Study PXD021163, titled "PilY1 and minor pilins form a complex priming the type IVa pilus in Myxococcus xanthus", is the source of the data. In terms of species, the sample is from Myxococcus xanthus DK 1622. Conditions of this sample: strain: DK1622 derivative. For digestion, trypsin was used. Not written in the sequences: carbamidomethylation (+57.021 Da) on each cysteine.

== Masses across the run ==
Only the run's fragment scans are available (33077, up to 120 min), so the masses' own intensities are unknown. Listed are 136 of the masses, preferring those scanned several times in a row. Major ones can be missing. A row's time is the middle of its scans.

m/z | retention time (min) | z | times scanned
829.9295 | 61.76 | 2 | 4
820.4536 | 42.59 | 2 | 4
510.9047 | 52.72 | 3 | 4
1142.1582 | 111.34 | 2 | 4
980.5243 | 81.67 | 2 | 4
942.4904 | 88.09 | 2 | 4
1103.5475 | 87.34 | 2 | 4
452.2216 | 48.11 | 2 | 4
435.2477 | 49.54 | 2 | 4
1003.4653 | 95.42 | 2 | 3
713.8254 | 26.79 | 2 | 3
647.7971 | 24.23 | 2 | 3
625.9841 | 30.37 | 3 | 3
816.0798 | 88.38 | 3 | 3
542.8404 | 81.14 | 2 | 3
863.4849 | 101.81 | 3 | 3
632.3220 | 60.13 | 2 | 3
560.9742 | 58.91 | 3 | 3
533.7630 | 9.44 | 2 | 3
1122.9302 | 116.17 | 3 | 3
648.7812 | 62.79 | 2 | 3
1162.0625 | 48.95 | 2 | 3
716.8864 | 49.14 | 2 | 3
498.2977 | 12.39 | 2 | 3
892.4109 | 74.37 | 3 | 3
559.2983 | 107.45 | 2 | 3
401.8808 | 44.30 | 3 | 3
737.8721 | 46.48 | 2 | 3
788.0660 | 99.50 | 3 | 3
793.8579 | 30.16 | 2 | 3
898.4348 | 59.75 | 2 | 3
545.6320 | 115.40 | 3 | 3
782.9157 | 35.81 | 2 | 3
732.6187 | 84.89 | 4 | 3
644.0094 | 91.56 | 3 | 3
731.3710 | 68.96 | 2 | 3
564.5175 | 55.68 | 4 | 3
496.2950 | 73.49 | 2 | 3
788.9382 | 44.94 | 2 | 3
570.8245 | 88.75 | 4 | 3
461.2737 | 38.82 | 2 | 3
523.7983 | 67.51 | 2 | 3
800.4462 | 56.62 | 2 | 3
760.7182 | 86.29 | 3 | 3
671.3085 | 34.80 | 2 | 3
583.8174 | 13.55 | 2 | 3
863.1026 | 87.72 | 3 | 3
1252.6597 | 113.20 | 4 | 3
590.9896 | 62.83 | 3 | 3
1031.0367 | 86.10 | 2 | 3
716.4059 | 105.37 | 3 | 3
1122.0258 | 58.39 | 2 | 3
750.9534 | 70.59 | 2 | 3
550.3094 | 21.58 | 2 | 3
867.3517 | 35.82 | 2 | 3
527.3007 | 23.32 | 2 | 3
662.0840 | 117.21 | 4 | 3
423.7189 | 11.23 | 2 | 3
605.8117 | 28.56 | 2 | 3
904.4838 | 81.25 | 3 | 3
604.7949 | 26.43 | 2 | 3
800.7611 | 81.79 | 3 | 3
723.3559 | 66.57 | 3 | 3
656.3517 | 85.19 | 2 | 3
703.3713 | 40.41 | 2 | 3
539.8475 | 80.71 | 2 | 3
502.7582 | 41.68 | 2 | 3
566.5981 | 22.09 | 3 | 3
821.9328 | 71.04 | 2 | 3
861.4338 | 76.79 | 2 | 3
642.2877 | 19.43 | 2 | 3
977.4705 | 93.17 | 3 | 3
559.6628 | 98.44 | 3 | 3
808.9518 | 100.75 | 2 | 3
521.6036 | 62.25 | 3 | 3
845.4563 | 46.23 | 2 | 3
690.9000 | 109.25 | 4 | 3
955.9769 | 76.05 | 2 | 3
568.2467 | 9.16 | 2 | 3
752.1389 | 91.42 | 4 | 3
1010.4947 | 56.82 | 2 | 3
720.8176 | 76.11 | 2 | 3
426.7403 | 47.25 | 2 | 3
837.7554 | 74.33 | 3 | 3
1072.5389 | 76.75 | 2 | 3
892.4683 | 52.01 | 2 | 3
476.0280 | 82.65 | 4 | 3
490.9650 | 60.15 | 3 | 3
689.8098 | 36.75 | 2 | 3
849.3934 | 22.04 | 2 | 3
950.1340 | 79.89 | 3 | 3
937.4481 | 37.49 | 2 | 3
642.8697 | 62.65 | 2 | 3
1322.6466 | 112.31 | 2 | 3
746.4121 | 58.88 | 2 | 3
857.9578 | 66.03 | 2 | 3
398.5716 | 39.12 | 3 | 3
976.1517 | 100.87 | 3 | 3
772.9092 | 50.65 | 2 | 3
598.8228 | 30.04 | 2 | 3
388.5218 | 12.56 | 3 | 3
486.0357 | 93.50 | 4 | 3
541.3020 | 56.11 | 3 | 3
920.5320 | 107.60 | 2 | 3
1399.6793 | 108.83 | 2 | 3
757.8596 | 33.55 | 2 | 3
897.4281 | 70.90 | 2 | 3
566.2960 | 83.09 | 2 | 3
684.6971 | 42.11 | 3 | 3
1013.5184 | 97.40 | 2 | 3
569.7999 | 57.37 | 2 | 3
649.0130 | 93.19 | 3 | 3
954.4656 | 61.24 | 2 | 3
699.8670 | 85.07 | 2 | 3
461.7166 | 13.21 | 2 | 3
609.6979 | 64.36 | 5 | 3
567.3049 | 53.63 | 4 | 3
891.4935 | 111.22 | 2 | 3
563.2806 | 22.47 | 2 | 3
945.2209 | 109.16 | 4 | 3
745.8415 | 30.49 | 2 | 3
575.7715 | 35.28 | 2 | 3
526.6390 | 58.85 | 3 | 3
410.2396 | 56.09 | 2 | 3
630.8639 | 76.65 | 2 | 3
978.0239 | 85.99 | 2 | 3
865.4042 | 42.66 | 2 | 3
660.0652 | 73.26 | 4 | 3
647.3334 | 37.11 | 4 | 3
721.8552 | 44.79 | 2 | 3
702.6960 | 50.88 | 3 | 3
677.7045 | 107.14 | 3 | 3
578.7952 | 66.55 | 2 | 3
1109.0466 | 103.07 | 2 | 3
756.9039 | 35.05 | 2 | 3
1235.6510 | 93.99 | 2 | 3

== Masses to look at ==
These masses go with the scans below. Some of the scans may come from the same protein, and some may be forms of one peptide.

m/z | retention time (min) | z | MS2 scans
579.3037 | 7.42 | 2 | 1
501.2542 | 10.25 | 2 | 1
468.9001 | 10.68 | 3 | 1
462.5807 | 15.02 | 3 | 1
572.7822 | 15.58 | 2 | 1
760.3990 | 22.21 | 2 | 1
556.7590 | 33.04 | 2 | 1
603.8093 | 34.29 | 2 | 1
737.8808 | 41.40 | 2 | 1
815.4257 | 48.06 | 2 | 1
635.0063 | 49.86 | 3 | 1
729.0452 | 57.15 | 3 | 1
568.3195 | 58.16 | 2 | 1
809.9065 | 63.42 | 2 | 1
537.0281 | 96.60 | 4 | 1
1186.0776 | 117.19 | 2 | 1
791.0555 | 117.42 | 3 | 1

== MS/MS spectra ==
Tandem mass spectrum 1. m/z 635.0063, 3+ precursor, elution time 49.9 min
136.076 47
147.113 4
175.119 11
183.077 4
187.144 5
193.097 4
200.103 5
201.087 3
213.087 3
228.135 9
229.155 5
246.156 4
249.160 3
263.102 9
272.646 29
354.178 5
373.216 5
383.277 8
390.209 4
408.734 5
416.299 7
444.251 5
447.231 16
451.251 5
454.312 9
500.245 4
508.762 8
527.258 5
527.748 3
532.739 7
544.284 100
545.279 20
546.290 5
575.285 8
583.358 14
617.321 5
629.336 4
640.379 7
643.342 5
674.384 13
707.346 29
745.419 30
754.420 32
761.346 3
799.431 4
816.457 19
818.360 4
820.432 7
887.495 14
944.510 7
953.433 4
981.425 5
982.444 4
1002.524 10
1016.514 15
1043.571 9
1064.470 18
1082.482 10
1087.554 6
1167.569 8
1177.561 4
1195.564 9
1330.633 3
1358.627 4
Top candidate: RLLAEGNFDAAAEEIRK - 0.99
Protein: Tetratricopeptide repeat protein (MXAN_5319, Q1D1K3)
Assigned peaks: 147.113 -> y1; 183.077 -> int(AE-H2O); 201.087 -> int(AE); 263.102 -> int(FD); 373.216 -> y6²⁺; 383.277 -> b3; 408.734 -> y7²⁺; 416.299 -> y3; 444.251 -> y8²⁺; 451.251 -> b8²⁺; 454.312 -> b4; 500.245 -> b9-NH3²⁺; 508.762 -> b9²⁺; 544.284 -> b10²⁺; 545.279 -> y15³⁺; 583.358 -> b5; 629.336 -> prec-NH3³⁺; 640.379 -> b6; 674.384 -> y5; 745.419 -> y6; 754.420 -> b7; 799.431 -> y7-NH3; 816.457 -> y7; 887.495 -> y8; 1002.524 -> y9; 1016.514 -> b9; 1087.554 -> b10
Further peaks fit a co-eluting peptide: VQVSTLPLEER, 2+, precursor 635.86. Ions: 175.119 -> y1; 228.135 -> b2; 546.290 -> y4; 643.342 -> y5; 944.510 -> y8; 1043.571 -> y9

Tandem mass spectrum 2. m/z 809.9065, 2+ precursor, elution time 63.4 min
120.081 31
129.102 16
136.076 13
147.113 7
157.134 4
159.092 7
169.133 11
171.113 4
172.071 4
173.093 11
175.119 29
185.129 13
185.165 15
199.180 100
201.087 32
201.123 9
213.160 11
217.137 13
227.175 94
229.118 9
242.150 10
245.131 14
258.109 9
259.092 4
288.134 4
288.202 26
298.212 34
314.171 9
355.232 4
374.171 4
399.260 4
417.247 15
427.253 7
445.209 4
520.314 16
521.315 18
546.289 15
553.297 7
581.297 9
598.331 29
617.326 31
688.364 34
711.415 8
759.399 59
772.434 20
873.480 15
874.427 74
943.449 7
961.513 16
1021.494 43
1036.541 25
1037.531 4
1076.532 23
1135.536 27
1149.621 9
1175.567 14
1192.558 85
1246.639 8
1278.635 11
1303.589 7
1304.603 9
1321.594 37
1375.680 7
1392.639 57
Top candidate: LLAEGNFDAAAEEIR - 0.99
Protein: Tetratricopeptide repeat protein (MXAN_5319, Q1D1K3)
Assigned peaks: 120.081 -> imm(F); 157.134 -> int(LA-CO); 172.071 -> int(GN); 173.093 -> int(AE-CO); 175.119 -> y1; 185.129 -> int(LA); 199.180 -> a2; 201.087 -> int(AE); 227.175 -> b2; 258.109 -> int(AEG); 259.092 -> int(EE); 288.202 -> y2; 298.212 -> b3; 314.171 -> int(LAE); 399.260 -> a4; 417.247 -> y3; 427.253 -> b4; 546.289 -> y4; 581.297 -> b6-NH3; 617.326 -> y5; 688.364 -> y6; 759.399 -> y7; 874.427 -> y8; 1021.494 -> y9; 1135.536 -> y10; 1192.558 -> y11; 1303.589 -> y12-H2O; 1304.603 -> y12-H2O+i; 1321.594 -> y12; 1392.639 -> y13
Further peaks fit a co-eluting peptide: LMEAVDSYIPTPQR, 2+, precursor 810.41. Ions: 245.131 -> b2; 374.171 -> b3; 445.209 -> b4; 598.331 -> y5; 711.415 -> y6; 961.513 -> y8; 1076.532 -> y9; 1246.639 -> y11; 1375.680 -> y12

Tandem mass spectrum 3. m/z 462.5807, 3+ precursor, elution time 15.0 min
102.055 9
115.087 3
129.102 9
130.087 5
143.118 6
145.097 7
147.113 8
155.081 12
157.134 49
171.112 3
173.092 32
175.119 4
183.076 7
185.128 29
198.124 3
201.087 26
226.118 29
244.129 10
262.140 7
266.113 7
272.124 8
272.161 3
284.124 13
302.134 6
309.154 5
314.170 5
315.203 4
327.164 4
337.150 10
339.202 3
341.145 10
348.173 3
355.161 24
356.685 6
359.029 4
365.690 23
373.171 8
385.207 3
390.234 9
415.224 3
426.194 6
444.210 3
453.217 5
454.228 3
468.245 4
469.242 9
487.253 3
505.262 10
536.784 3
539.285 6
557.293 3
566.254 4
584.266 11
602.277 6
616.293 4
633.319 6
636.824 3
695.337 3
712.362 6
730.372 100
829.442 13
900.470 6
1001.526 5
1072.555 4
Top candidate: LAEATAVPQDKDK - 0.99
Protein: Tetratricopeptide repeat protein (MXAN_5319, Q1D1K3)
Assigned peaks: 102.055 -> imm(E); 129.102 -> y1-H2O; 130.087 -> y1-NH3; 143.118 -> int(AV-CO); 145.097 -> int(AT-CO); 147.113 -> y1; 155.081 -> int(AT-H2O); 157.134 -> a2; 171.112 -> int(AV); 173.092 -> int(AT); 183.076 -> int(AE-H2O); 185.128 -> b2; 198.124 -> int(PQ-CO); 201.087 -> int(AE); 226.118 -> int(PQ); 244.129 -> y2-H2O; 262.140 -> y2; 272.124 -> int(AEA); 272.161 -> int(TAV); 284.124 -> int(EAT-H2O); 302.134 -> int(EAT); 314.170 -> b3; 341.145 -> int(PQD); 356.685 -> y6-H2O²⁺; 365.690 -> y6²⁺; 373.171 -> int(AEAT); 385.207 -> b4; 390.234 -> y3; 415.224 -> y7²⁺; 468.245 -> b5-H2O; 469.242 -> int(PQDK); 487.253 -> y4-H2O; 505.262 -> y4; 536.784 -> y10²⁺; 539.285 -> b6-H2O; 557.293 -> b6; 584.266 -> int(PQDKD); 616.293 -> y5-NH3; 633.319 -> y5; 636.824 -> y12²⁺; 712.362 -> y6-H2O; 730.372 -> y6; 829.442 -> y7; 900.470 -> y8; 1001.526 -> y9; 1072.555 -> y10

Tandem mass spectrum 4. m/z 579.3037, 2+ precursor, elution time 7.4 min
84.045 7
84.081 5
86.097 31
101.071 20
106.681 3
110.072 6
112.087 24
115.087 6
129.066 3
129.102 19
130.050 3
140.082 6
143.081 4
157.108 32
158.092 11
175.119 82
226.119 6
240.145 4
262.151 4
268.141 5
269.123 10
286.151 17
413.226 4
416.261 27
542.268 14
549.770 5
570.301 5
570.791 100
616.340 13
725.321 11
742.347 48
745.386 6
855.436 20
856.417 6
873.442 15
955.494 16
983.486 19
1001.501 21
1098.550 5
Top candidate: RQQEAELQR - 0.99
Protein: Uncharacterized protein (MXAN_1263, Q1DCV3)
Assigned peaks: 84.045 -> imm(E-H2O); 86.097 -> imm(L/I); 101.071 -> imm(Q); 112.087 -> imm(R-NH3); 157.108 -> y1-H2O; 158.092 -> y1-NH3; 175.119 -> y1; 268.141 -> b2-NH3; 286.151 -> y2-NH3; 413.226 -> b3; 416.261 -> y3; 542.268 -> b4; 570.301 -> prec-H2O²⁺; 570.791 -> prec-NH3²⁺; 616.340 -> y5; 725.321 -> b6-NH3; 742.347 -> b6; 745.386 -> y6; 855.436 -> b7; 856.417 -> y7-NH3; 873.442 -> y7; 955.494 -> a8; 983.486 -> b8; 1001.501 -> y8

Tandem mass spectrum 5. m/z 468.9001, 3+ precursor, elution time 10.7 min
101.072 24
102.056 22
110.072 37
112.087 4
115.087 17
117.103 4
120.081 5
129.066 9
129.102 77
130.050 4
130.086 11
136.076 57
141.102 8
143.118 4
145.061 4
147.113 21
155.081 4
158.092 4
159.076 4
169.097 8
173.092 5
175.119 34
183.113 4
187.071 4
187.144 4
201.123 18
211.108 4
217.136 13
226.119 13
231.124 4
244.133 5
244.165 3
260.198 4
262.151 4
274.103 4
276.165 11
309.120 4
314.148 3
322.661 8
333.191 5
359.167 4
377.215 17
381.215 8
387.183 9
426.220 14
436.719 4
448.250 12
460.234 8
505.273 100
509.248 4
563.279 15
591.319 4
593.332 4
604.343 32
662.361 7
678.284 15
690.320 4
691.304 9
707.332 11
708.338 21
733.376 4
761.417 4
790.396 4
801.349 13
Top candidate: DKHQYEVGATTR - 0.98
Protein: Glycosyl hydrolase (MXAN_7450, Q1CVL8)
Assigned peaks: 101.072 -> imm(Q); 102.056 -> imm(E); 110.072 -> imm(H); 112.087 -> imm(R-NH3); 129.066 -> int(GA); 136.076 -> imm(Y); 155.081 -> int(AT-H2O); 158.092 -> y1-NH3; 173.092 -> int(AT); 175.119 -> y1; 226.119 -> b2-H2O; 244.133 -> b2; 276.165 -> y2; 377.215 -> y3; 448.250 -> y4; 505.273 -> y5; 509.248 -> b4; 604.343 -> y6; 733.376 -> y7; 801.349 -> b6

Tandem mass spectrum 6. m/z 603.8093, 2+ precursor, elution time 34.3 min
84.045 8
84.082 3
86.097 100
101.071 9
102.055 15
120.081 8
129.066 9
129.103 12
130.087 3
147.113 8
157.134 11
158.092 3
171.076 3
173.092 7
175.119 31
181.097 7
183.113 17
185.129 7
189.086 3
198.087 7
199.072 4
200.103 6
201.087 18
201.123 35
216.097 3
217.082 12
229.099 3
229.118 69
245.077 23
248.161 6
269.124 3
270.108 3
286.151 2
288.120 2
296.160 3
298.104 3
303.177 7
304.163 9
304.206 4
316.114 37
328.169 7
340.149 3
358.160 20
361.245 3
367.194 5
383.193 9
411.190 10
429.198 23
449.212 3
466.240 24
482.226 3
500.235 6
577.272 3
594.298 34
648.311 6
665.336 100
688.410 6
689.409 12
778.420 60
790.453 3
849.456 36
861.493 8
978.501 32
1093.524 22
Top candidate: LDEALAQYQR - 0.99
Protein: Tetratricopeptide repeat protein (MXAN_5319, Q1D1K3)
Assigned peaks: 84.045 -> imm(E-H2O); 86.097 -> imm(L/I); 101.071 -> imm(Q); 102.055 -> imm(E); 157.134 -> int(AL-CO); 158.092 -> y1-NH3; 173.092 -> int(EA-CO); 175.119 -> y1; 185.129 -> int(AL); 200.103 -> int(AQ); 201.087 -> int(EA); 201.123 -> a2; 217.082 -> int(DE-CO); 229.118 -> b2; 245.077 -> int(DE); 286.151 -> y2-NH3; 298.104 -> int(DEA-H2O); 303.177 -> y2; 316.114 -> int(DEA); 340.149 -> b3-H2O; 358.160 -> b3; 411.190 -> b4-H2O; 429.198 -> b4; 449.212 -> y3-NH3; 466.240 -> y3; 577.272 -> y4-NH3; 594.298 -> y4; 648.311 -> y5-NH3; 665.336 -> y5; 778.420 -> y6; 849.456 -> y7; 978.501 -> y8; 1093.524 -> y9

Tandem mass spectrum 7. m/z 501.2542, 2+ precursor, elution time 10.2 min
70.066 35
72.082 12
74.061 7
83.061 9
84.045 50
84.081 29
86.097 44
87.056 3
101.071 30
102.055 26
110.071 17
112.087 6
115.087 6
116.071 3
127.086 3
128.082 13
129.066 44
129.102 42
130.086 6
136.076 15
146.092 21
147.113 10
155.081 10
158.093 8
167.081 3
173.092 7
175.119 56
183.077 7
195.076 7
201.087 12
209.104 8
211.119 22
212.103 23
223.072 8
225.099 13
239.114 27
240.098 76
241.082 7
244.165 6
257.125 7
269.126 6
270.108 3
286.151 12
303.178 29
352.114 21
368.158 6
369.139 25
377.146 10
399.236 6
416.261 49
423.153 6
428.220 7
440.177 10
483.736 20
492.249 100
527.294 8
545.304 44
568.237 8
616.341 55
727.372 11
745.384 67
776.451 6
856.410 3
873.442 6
Compared with scan 4, this peptide measures about 156.10 Da lighter. Shared peaks include that scan's y1, y3, y5, y6 and y7. Moved by the same mass: scan 4's b3 to 257.125 (b2 here).
Top candidate: QQEAELQR - 0.99
Protein: Uncharacterized protein (MXAN_1263, Q1DCV3)
Assigned peaks: 84.045 -> imm(E-H2O); 86.097 -> imm(L/I); 101.071 -> a1; 102.055 -> imm(E); 112.087 -> imm(R-NH3); 158.093 -> y1-NH3; 173.092 -> int(EA-CO); 175.119 -> y1; 183.077 -> int(EA-H2O); 201.087 -> int(EA); 239.114 -> b2-H2O; 240.098 -> b2-NH3; 257.125 -> b2; 286.151 -> y2-NH3; 303.178 -> y2; 368.158 -> b3-H2O; 369.139 -> b3-NH3; 399.236 -> y3-NH3; 416.261 -> y3; 428.220 -> y7-H2O²⁺; 440.177 -> b4-NH3; 492.249 -> prec-H2O²⁺; 527.294 -> y4-H2O; 545.304 -> y4; 568.237 -> b5-H2O; 616.341 -> y5; 727.372 -> y6-H2O; 745.384 -> y6; 856.410 -> y7-NH3; 873.442 -> y7

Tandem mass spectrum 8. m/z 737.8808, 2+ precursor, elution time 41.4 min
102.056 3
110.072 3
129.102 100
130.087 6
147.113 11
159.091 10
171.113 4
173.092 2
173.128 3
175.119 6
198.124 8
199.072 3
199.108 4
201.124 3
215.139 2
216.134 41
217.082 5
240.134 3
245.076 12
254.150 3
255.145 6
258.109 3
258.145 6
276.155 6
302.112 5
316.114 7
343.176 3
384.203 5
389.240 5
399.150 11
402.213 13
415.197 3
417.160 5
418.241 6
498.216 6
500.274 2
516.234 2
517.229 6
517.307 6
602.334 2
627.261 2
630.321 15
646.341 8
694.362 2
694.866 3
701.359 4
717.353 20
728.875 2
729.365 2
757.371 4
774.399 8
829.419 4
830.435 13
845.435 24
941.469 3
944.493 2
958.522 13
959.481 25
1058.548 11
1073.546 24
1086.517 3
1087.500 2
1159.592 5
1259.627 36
Top candidate: SKWDLAQEQLEK - 0.99
Protein: Tetratricopeptide repeat protein (MXAN_5319, Q1D1K3)
Assigned peaks: 102.056 -> imm(E); 129.102 -> y1-H2O; 130.087 -> y1-NH3; 147.113 -> y1; 159.091 -> imm(W); 198.124 -> b2-H2O; 199.108 -> b2-NH3; 216.134 -> b2; 258.109 -> int(QE); 258.145 -> y2-H2O; 276.155 -> y2; 302.112 -> int(WD); 384.203 -> b3-H2O; 389.240 -> y3; 402.213 -> b3; 415.197 -> int(WDL); 500.274 -> y4-NH3; 630.321 -> b5; 646.341 -> y5; 694.362 -> y11²⁺; 694.866 -> y11²⁺+i; 701.359 -> b6; 728.875 -> prec-H2O²⁺; 729.365 -> prec-NH3²⁺; 757.371 -> y6-NH3; 774.399 -> y6; 829.419 -> b7; 845.435 -> y7; 958.522 -> y8; 1073.546 -> y9; 1086.517 -> b9; 1259.627 -> y10

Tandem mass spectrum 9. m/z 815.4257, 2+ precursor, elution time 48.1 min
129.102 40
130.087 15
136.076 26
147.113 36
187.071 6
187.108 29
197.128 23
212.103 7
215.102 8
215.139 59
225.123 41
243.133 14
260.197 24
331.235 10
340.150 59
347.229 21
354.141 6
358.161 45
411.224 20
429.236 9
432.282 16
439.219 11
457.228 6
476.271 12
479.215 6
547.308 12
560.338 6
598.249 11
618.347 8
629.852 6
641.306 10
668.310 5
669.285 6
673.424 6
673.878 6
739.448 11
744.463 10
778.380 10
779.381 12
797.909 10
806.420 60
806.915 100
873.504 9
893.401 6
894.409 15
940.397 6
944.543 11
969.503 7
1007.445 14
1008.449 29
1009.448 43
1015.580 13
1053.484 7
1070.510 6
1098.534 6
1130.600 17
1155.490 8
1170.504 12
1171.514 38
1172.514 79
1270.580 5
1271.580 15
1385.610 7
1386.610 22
Top candidate: QGGEKDAAEALQTALK - 0.99
Protein: Tetratricopeptide repeat protein (MXAN_5319, Q1D1K3)
Assigned peaks: 129.102 -> y1-H2O; 130.087 -> y1-NH3; 147.113 -> y1; 260.197 -> y2; 331.235 -> y3; 354.141 -> b4-H2O; 432.282 -> y4; 479.215 -> b10²⁺; 560.338 -> y5; 598.249 -> b6-NH3; 629.852 -> y12²⁺; 641.306 -> b13-H2O²⁺; 669.285 -> b7-NH3; 673.424 -> y6; 744.463 -> y7; 806.420 -> prec-H2O²⁺; 806.915 -> prec-NH3²⁺; 873.504 -> y8; 940.397 -> b10-NH3; 944.543 -> y9; 1015.580 -> y10; 1053.484 -> b11-NH3; 1070.510 -> b11; 1130.600 -> y11
Further peaks fit a co-eluting peptide: ELDVYNDCAAESLK, 2+, precursor 813.87. Ions: 243.133 -> b2; 347.229 -> y3; 358.161 -> b3; 457.228 -> b4; 476.271 -> y4; 547.308 -> y5; 618.347 -> y6; 778.380 -> y7; 893.401 -> y8; 1007.445 -> y9; 1170.504 -> y10

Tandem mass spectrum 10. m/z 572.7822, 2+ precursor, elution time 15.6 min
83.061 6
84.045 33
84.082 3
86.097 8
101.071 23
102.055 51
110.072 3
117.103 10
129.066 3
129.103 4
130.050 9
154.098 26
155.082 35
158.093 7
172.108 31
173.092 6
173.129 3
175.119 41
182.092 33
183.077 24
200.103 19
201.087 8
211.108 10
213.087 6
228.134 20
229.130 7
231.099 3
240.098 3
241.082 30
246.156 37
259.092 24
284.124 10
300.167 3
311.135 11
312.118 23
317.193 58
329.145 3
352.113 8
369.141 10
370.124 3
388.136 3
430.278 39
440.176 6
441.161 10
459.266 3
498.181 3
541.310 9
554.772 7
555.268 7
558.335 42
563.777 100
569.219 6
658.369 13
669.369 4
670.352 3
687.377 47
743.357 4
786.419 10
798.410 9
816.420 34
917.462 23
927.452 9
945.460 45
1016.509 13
Top candidate: QAEEEQLAAR - 0.99
Protein: Uncharacterized protein (MXAN_1263, Q1DCV3)
Assigned peaks: 84.045 -> imm(E-H2O); 86.097 -> imm(L/I); 101.071 -> a1; 102.055 -> imm(E); 158.093 -> y1-NH3; 172.108 -> a2; 173.092 -> int(AE-CO); 175.119 -> y1; 182.092 -> b2-H2O; 183.077 -> b2-NH3; 200.103 -> b2; 201.087 -> int(AE); 229.130 -> y2-NH3; 231.099 -> int(EE-CO); 241.082 -> int(EE-H2O); 246.156 -> y2; 259.092 -> int(EE); 300.167 -> y3-NH3; 311.135 -> b3-H2O; 312.118 -> b3-NH3; 317.193 -> y3; 329.145 -> b3; 370.124 -> int(EEE-H2O); 388.136 -> int(EEE); 430.278 -> y4; 440.176 -> b4-H2O; 441.161 -> b4-NH3; 541.310 -> y5-NH3; 558.335 -> y5; 563.777 -> prec-H2O²⁺; 569.219 -> b5-H2O; 669.369 -> y6-H2O; 670.352 -> y6-NH3; 687.377 -> y6; 798.410 -> y7-H2O; 816.420 -> y7; 927.452 -> y8-H2O; 945.460 -> y8; 1016.509 -> y9

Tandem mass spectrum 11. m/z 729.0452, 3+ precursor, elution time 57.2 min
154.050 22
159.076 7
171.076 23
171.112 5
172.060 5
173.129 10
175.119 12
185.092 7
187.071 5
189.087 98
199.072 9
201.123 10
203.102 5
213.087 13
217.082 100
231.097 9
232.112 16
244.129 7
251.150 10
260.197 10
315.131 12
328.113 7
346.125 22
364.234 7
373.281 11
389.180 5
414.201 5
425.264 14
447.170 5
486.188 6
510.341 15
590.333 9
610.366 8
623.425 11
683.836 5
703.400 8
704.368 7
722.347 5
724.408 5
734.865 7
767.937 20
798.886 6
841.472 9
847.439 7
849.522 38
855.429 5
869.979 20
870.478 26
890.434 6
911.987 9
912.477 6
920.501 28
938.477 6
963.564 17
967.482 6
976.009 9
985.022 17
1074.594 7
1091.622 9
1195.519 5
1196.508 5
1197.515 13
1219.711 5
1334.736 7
Top candidate: SEETGFSLDKQNPELHLIK - 0.99
Protein: Tetratricopeptide repeat protein (MXAN_5319, Q1D1K3)
Assigned peaks: 159.076 -> int(TG); 173.129 -> int(SL-CO); 189.087 -> a2; 199.072 -> b2-H2O; 201.123 -> int(SL); 203.102 -> int(ET-CO); 213.087 -> int(ET-H2O); 217.082 -> b2; 231.097 -> int(ET); 244.129 -> int(DK); 251.150 -> int(LH); 260.197 -> y2; 328.113 -> b3-H2O; 346.125 -> b3; 364.234 -> int(LHL); 373.281 -> y3; 425.264 -> y7²⁺; 447.170 -> b4; 486.188 -> b5-H2O; 510.341 -> y4; 590.333 -> int(PELHL); 610.366 -> y10²⁺; 623.425 -> y5; 767.937 -> y13²⁺; 841.472 -> y14²⁺; 849.522 -> y7; 869.979 -> y15²⁺; 870.478 -> y15²⁺+i; 911.987 -> y16-NH3²⁺; 920.501 -> y16²⁺; 963.564 -> y8; 976.009 -> y17-H2O²⁺; 985.022 -> y17²⁺; 1074.594 -> y9-NH3; 1091.622 -> y9; 1219.711 -> y10; 1334.736 -> y11

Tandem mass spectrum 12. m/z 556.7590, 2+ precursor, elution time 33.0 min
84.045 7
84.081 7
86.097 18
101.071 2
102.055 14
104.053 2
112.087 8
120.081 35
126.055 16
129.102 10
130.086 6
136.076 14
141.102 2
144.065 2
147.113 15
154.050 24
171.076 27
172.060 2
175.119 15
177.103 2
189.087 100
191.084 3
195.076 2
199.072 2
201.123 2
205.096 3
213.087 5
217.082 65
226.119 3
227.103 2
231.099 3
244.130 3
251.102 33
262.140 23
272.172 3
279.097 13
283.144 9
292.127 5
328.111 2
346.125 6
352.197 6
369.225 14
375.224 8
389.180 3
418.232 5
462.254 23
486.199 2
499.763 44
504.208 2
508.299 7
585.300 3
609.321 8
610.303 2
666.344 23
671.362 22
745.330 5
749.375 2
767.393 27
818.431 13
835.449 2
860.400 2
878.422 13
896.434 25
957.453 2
Top candidate: SEETGFSLDK - 0.99
Protein: Tetratricopeptide repeat protein (MXAN_5319, Q1D1K3)
Assigned peaks: 84.045 -> imm(E-H2O); 84.081 -> imm(K-NH3); 86.097 -> imm(L/I); 102.055 -> imm(E); 120.081 -> imm(F); 129.102 -> y1-H2O; 130.086 -> y1-NH3; 147.113 -> y1; 177.103 -> int(GF-CO); 189.087 -> a2; 199.072 -> b2-H2O; 201.123 -> int(SL); 205.096 -> int(GF); 213.087 -> int(ET-H2O); 217.082 -> b2; 231.099 -> int(ET); 244.130 -> y2-H2O; 262.140 -> y2; 292.127 -> int(GFS); 328.111 -> b3-H2O; 346.125 -> b3; 375.224 -> y3; 462.254 -> y4; 609.321 -> y5; 666.344 -> y6; 749.375 -> y7-H2O; 767.393 -> y7; 878.422 -> y8-H2O; 896.434 -> y8

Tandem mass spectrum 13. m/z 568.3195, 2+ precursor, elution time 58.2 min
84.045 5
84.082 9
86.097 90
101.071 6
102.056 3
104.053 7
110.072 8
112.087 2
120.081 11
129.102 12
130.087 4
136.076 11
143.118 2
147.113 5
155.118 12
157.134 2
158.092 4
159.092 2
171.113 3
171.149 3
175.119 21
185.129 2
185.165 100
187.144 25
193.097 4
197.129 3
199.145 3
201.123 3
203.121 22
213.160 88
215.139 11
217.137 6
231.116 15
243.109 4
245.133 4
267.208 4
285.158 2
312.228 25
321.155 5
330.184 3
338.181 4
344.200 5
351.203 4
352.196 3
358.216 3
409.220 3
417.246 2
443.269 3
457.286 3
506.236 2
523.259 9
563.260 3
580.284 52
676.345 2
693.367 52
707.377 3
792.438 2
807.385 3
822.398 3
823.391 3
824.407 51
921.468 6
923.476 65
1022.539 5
Top candidate: LVVMLGNAYR - 0.99
Protein: Tetratricopeptide repeat protein (MXAN_5319, Q1D1K3)
Assigned peaks: 86.097 -> imm(L/I); 104.053 -> imm(M); 112.087 -> imm(R-NH3); 136.076 -> imm(Y); 143.118 -> int(LG-CO); 158.092 -> y1-NH3; 171.113 -> int(LG); 171.149 -> int(VV-CO); 175.119 -> y1; 185.165 -> a2; 199.145 -> int(VV); 203.121 -> int(VM-CO); 213.160 -> b2; 217.137 -> int(ML-CO); 231.116 -> int(VM); 243.109 -> int(GNA); 245.133 -> int(ML); 285.158 -> int(LGN); 312.228 -> b3; 321.155 -> y2-NH3; 330.184 -> int(VVM); 338.181 -> y2; 344.200 -> int(VML); 409.220 -> y3; 443.269 -> b4; 506.236 -> y4-NH3; 523.259 -> y4; 563.260 -> y5-NH3; 580.284 -> y5; 676.345 -> y6-NH3; 693.367 -> y6; 807.385 -> y7-NH3; 824.407 -> y7; 923.476 -> y8; 1022.539 -> y9

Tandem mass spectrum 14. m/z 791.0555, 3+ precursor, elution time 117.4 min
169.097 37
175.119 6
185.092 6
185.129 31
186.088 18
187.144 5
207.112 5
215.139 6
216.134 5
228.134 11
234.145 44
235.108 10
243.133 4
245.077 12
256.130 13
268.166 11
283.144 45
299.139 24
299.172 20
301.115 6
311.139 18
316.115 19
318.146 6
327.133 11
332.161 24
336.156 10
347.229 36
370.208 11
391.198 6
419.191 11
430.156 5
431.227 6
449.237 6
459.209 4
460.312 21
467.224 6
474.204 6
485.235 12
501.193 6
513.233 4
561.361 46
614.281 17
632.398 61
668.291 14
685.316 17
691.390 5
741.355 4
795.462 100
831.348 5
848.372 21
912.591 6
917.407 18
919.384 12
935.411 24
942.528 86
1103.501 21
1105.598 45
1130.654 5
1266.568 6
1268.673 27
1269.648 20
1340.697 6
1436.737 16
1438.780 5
Top candidate: ALNADEAYSPAYYFYATLLSK - 0.99
Protein: Tetratricopeptide repeat protein (MXAN_5319, Q1D1K3)
Assigned peaks: 169.097 -> int(PA); 185.092 -> int(SP); 185.129 -> b2; 186.088 -> int(NA); 187.144 -> int(TL-CO); 207.112 -> int(AY-CO); 215.139 -> int(TL); 216.134 -> y2-H2O; 228.134 -> int(LN); 234.145 -> y2; 235.108 -> int(AY); 245.077 -> int(DE); 256.130 -> int(SPA); 283.144 -> int(YF-CO); 299.139 -> int(YY-CO); 299.172 -> b3; 301.115 -> int(NAD); 311.139 -> int(YF); 316.115 -> int(ADE); 318.146 -> int(YAT-H2O); 327.133 -> int(YY); 332.161 -> int(PAY); 336.156 -> int(YAT); 347.229 -> y3; 370.208 -> b4; 419.191 -> int(AYSP); 430.156 -> int(NADE); 449.237 -> int(YATL); 460.312 -> y4; 467.224 -> b5-H2O; 474.204 -> int(YYF); 485.235 -> b5; 561.361 -> y5; 614.281 -> b6; 632.398 -> y6; 668.291 -> b7-NH3; 685.316 -> b7; 795.462 -> y7; 831.348 -> b8-NH3; 848.372 -> b8; 917.407 -> b9-H2O; 935.411 -> b9; 942.528 -> y8; 1103.501 -> b11; 1105.598 -> y9; 1266.568 -> b12; 1436.737 -> y12

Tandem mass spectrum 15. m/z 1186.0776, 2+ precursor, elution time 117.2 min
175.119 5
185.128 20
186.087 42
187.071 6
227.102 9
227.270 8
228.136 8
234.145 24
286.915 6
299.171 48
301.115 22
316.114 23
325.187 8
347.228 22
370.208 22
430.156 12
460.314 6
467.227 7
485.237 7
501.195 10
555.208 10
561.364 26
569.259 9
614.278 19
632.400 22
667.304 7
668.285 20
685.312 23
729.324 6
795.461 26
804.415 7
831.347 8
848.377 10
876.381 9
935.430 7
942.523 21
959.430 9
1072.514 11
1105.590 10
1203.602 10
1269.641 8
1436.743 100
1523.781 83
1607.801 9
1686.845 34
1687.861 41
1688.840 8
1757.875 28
The same neutral mass as scan 14, at another charge and at about the same time. Shared peaks include scan 14's y3, y4, y5, y6, y7, y8, y9 and y12.
Top candidate: ALNADEAYSPAYYFYATLLSK - 0.99
Protein: Tetratricopeptide repeat protein (MXAN_5319, Q1D1K3)
Assigned peaks: 185.128 -> b2; 186.087 -> int(NA); 187.071 -> int(AD); 228.136 -> int(LN); 234.145 -> y2; 299.171 -> b3; 301.115 -> int(NAD); 316.114 -> int(ADE); 347.228 -> y3; 370.208 -> b4; 430.156 -> int(NADE); 460.314 -> y4; 467.227 -> b5-H2O; 485.237 -> b5; 561.364 -> y5; 614.278 -> b6; 632.400 -> y6; 667.304 -> b7-H2O; 668.285 -> b7-NH3; 685.312 -> b7; 795.461 -> y7; 831.347 -> b8-NH3; 848.377 -> b8; 942.523 -> y8; 1105.590 -> y9; 1436.743 -> y12; 1523.781 -> y13; 1686.845 -> y14; 1687.861 -> y14+i; 1757.875 -> y15

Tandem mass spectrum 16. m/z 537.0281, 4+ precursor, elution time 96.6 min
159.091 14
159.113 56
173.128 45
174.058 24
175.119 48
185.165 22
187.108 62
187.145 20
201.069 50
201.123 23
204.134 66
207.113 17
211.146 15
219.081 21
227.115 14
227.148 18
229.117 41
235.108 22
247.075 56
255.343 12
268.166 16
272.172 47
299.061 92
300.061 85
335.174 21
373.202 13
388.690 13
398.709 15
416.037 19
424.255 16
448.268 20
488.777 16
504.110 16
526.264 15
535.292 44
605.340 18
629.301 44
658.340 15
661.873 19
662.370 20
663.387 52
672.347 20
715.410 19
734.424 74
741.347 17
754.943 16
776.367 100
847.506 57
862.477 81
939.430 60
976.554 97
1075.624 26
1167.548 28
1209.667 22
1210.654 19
Top candidate: MDASRAQFYVELAKSLMGK - 0.99
Protein: Tetratricopeptide repeat protein (MXAN_5319, Q1D1K3)
Assigned peaks: 187.108 -> y2-NH3; 204.134 -> y2; 219.081 -> a2; 247.075 -> b2; 335.174 -> y3; 424.255 -> y8²⁺; 488.777 -> y9²⁺; 535.292 -> y5; 663.387 -> y6; 734.424 -> y7; 847.506 -> y8; 976.554 -> y9; 1075.624 -> y10

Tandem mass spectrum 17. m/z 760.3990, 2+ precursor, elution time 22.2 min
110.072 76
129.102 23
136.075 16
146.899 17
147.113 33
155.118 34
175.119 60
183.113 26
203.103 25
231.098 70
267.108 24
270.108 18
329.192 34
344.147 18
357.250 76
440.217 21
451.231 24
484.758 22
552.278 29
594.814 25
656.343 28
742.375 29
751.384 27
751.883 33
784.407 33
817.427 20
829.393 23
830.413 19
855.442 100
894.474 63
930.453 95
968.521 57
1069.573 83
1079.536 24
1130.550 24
Top candidate: ALEHTLAQAQQPGR - 0.90
Assigned peaks: 110.072 -> imm(H); 175.119 -> y1; 267.108 -> int(EH); 329.192 -> y3; 440.217 -> y4-NH3; 451.231 -> b4; 484.758 -> y9²⁺; 552.278 -> b5; 594.814 -> y11-H2O²⁺; 656.343 -> y6; 751.384 -> prec-H2O²⁺; 751.883 -> prec-NH3²⁺; 784.407 -> y7; 855.442 -> y8; 968.521 -> y9; 1069.573 -> y10

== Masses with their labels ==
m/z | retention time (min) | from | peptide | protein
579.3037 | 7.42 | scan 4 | RQQEAELQR | Uncharacterized protein (Q1DCV3)
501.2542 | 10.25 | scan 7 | QQEAELQR | Uncharacterized protein (Q1DCV3)
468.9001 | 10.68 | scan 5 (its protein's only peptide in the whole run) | DKHQYEVGATTR | Glycosyl hydrolase (Q1CVL8) (rests on one peptide)
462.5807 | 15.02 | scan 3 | LAEATAVPQDKDK | Tetratricopeptide repeat protein (Q1D1K3)
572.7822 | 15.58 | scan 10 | QAEEEQLAAR | Uncharacterized protein (Q1DCV3)
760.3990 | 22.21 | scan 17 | ALEHTLAQAQQPGR | -
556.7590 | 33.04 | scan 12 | SEETGFSLDK | Tetratricopeptide repeat protein (Q1D1K3)
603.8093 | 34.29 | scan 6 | LDEALAQYQR | Tetratricopeptide repeat protein (Q1D1K3)
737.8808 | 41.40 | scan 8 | SKWDLAQEQLEK | Tetratricopeptide repeat protein (Q1D1K3)
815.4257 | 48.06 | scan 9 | QGGEKDAAEALQTALK | Tetratricopeptide repeat protein (Q1D1K3)
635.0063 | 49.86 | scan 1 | RLLAEGNFDAAAEEIRK | Tetratricopeptide repeat protein (Q1D1K3)
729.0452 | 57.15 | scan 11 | SEETGFSLDKQNPELHLIK | Tetratricopeptide repeat protein (Q1D1K3)
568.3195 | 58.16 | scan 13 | LVVMLGNAYR | Tetratricopeptide repeat protein (Q1D1K3)
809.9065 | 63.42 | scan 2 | LLAEGNFDAAAEEIR | Tetratricopeptide repeat protein (Q1D1K3)
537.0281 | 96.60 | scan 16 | MDASRAQFYVELAKSLMGK | Tetratricopeptide repeat protein (Q1D1K3)
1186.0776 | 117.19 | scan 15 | ALNADEAYSPAYYFYATLLSK | Tetratricopeptide repeat protein (Q1D1K3)
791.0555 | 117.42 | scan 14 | ALNADEAYSPAYYFYATLLSK | Tetratricopeptide repeat protein (Q1D1K3)

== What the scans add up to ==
- Scans 1, 2, 3, 6, 8, 9, 11, 12, 13, 14, 15 and 16: 11 peptides of Tetratricopeptide repeat protein (MXAN_5319, Q1D1K3). These scans cover residues 587-599, 607-625, 628-644, 648-682, 690-699, 704-713, 737-748 and 787-807 of its 841 residues.
- Scans 4, 7 and 10: 3 peptides of Uncharacterized protein (MXAN_1263, Q1DCV3). These scans cover residues 138-147 and 155-163 of its 272 residues.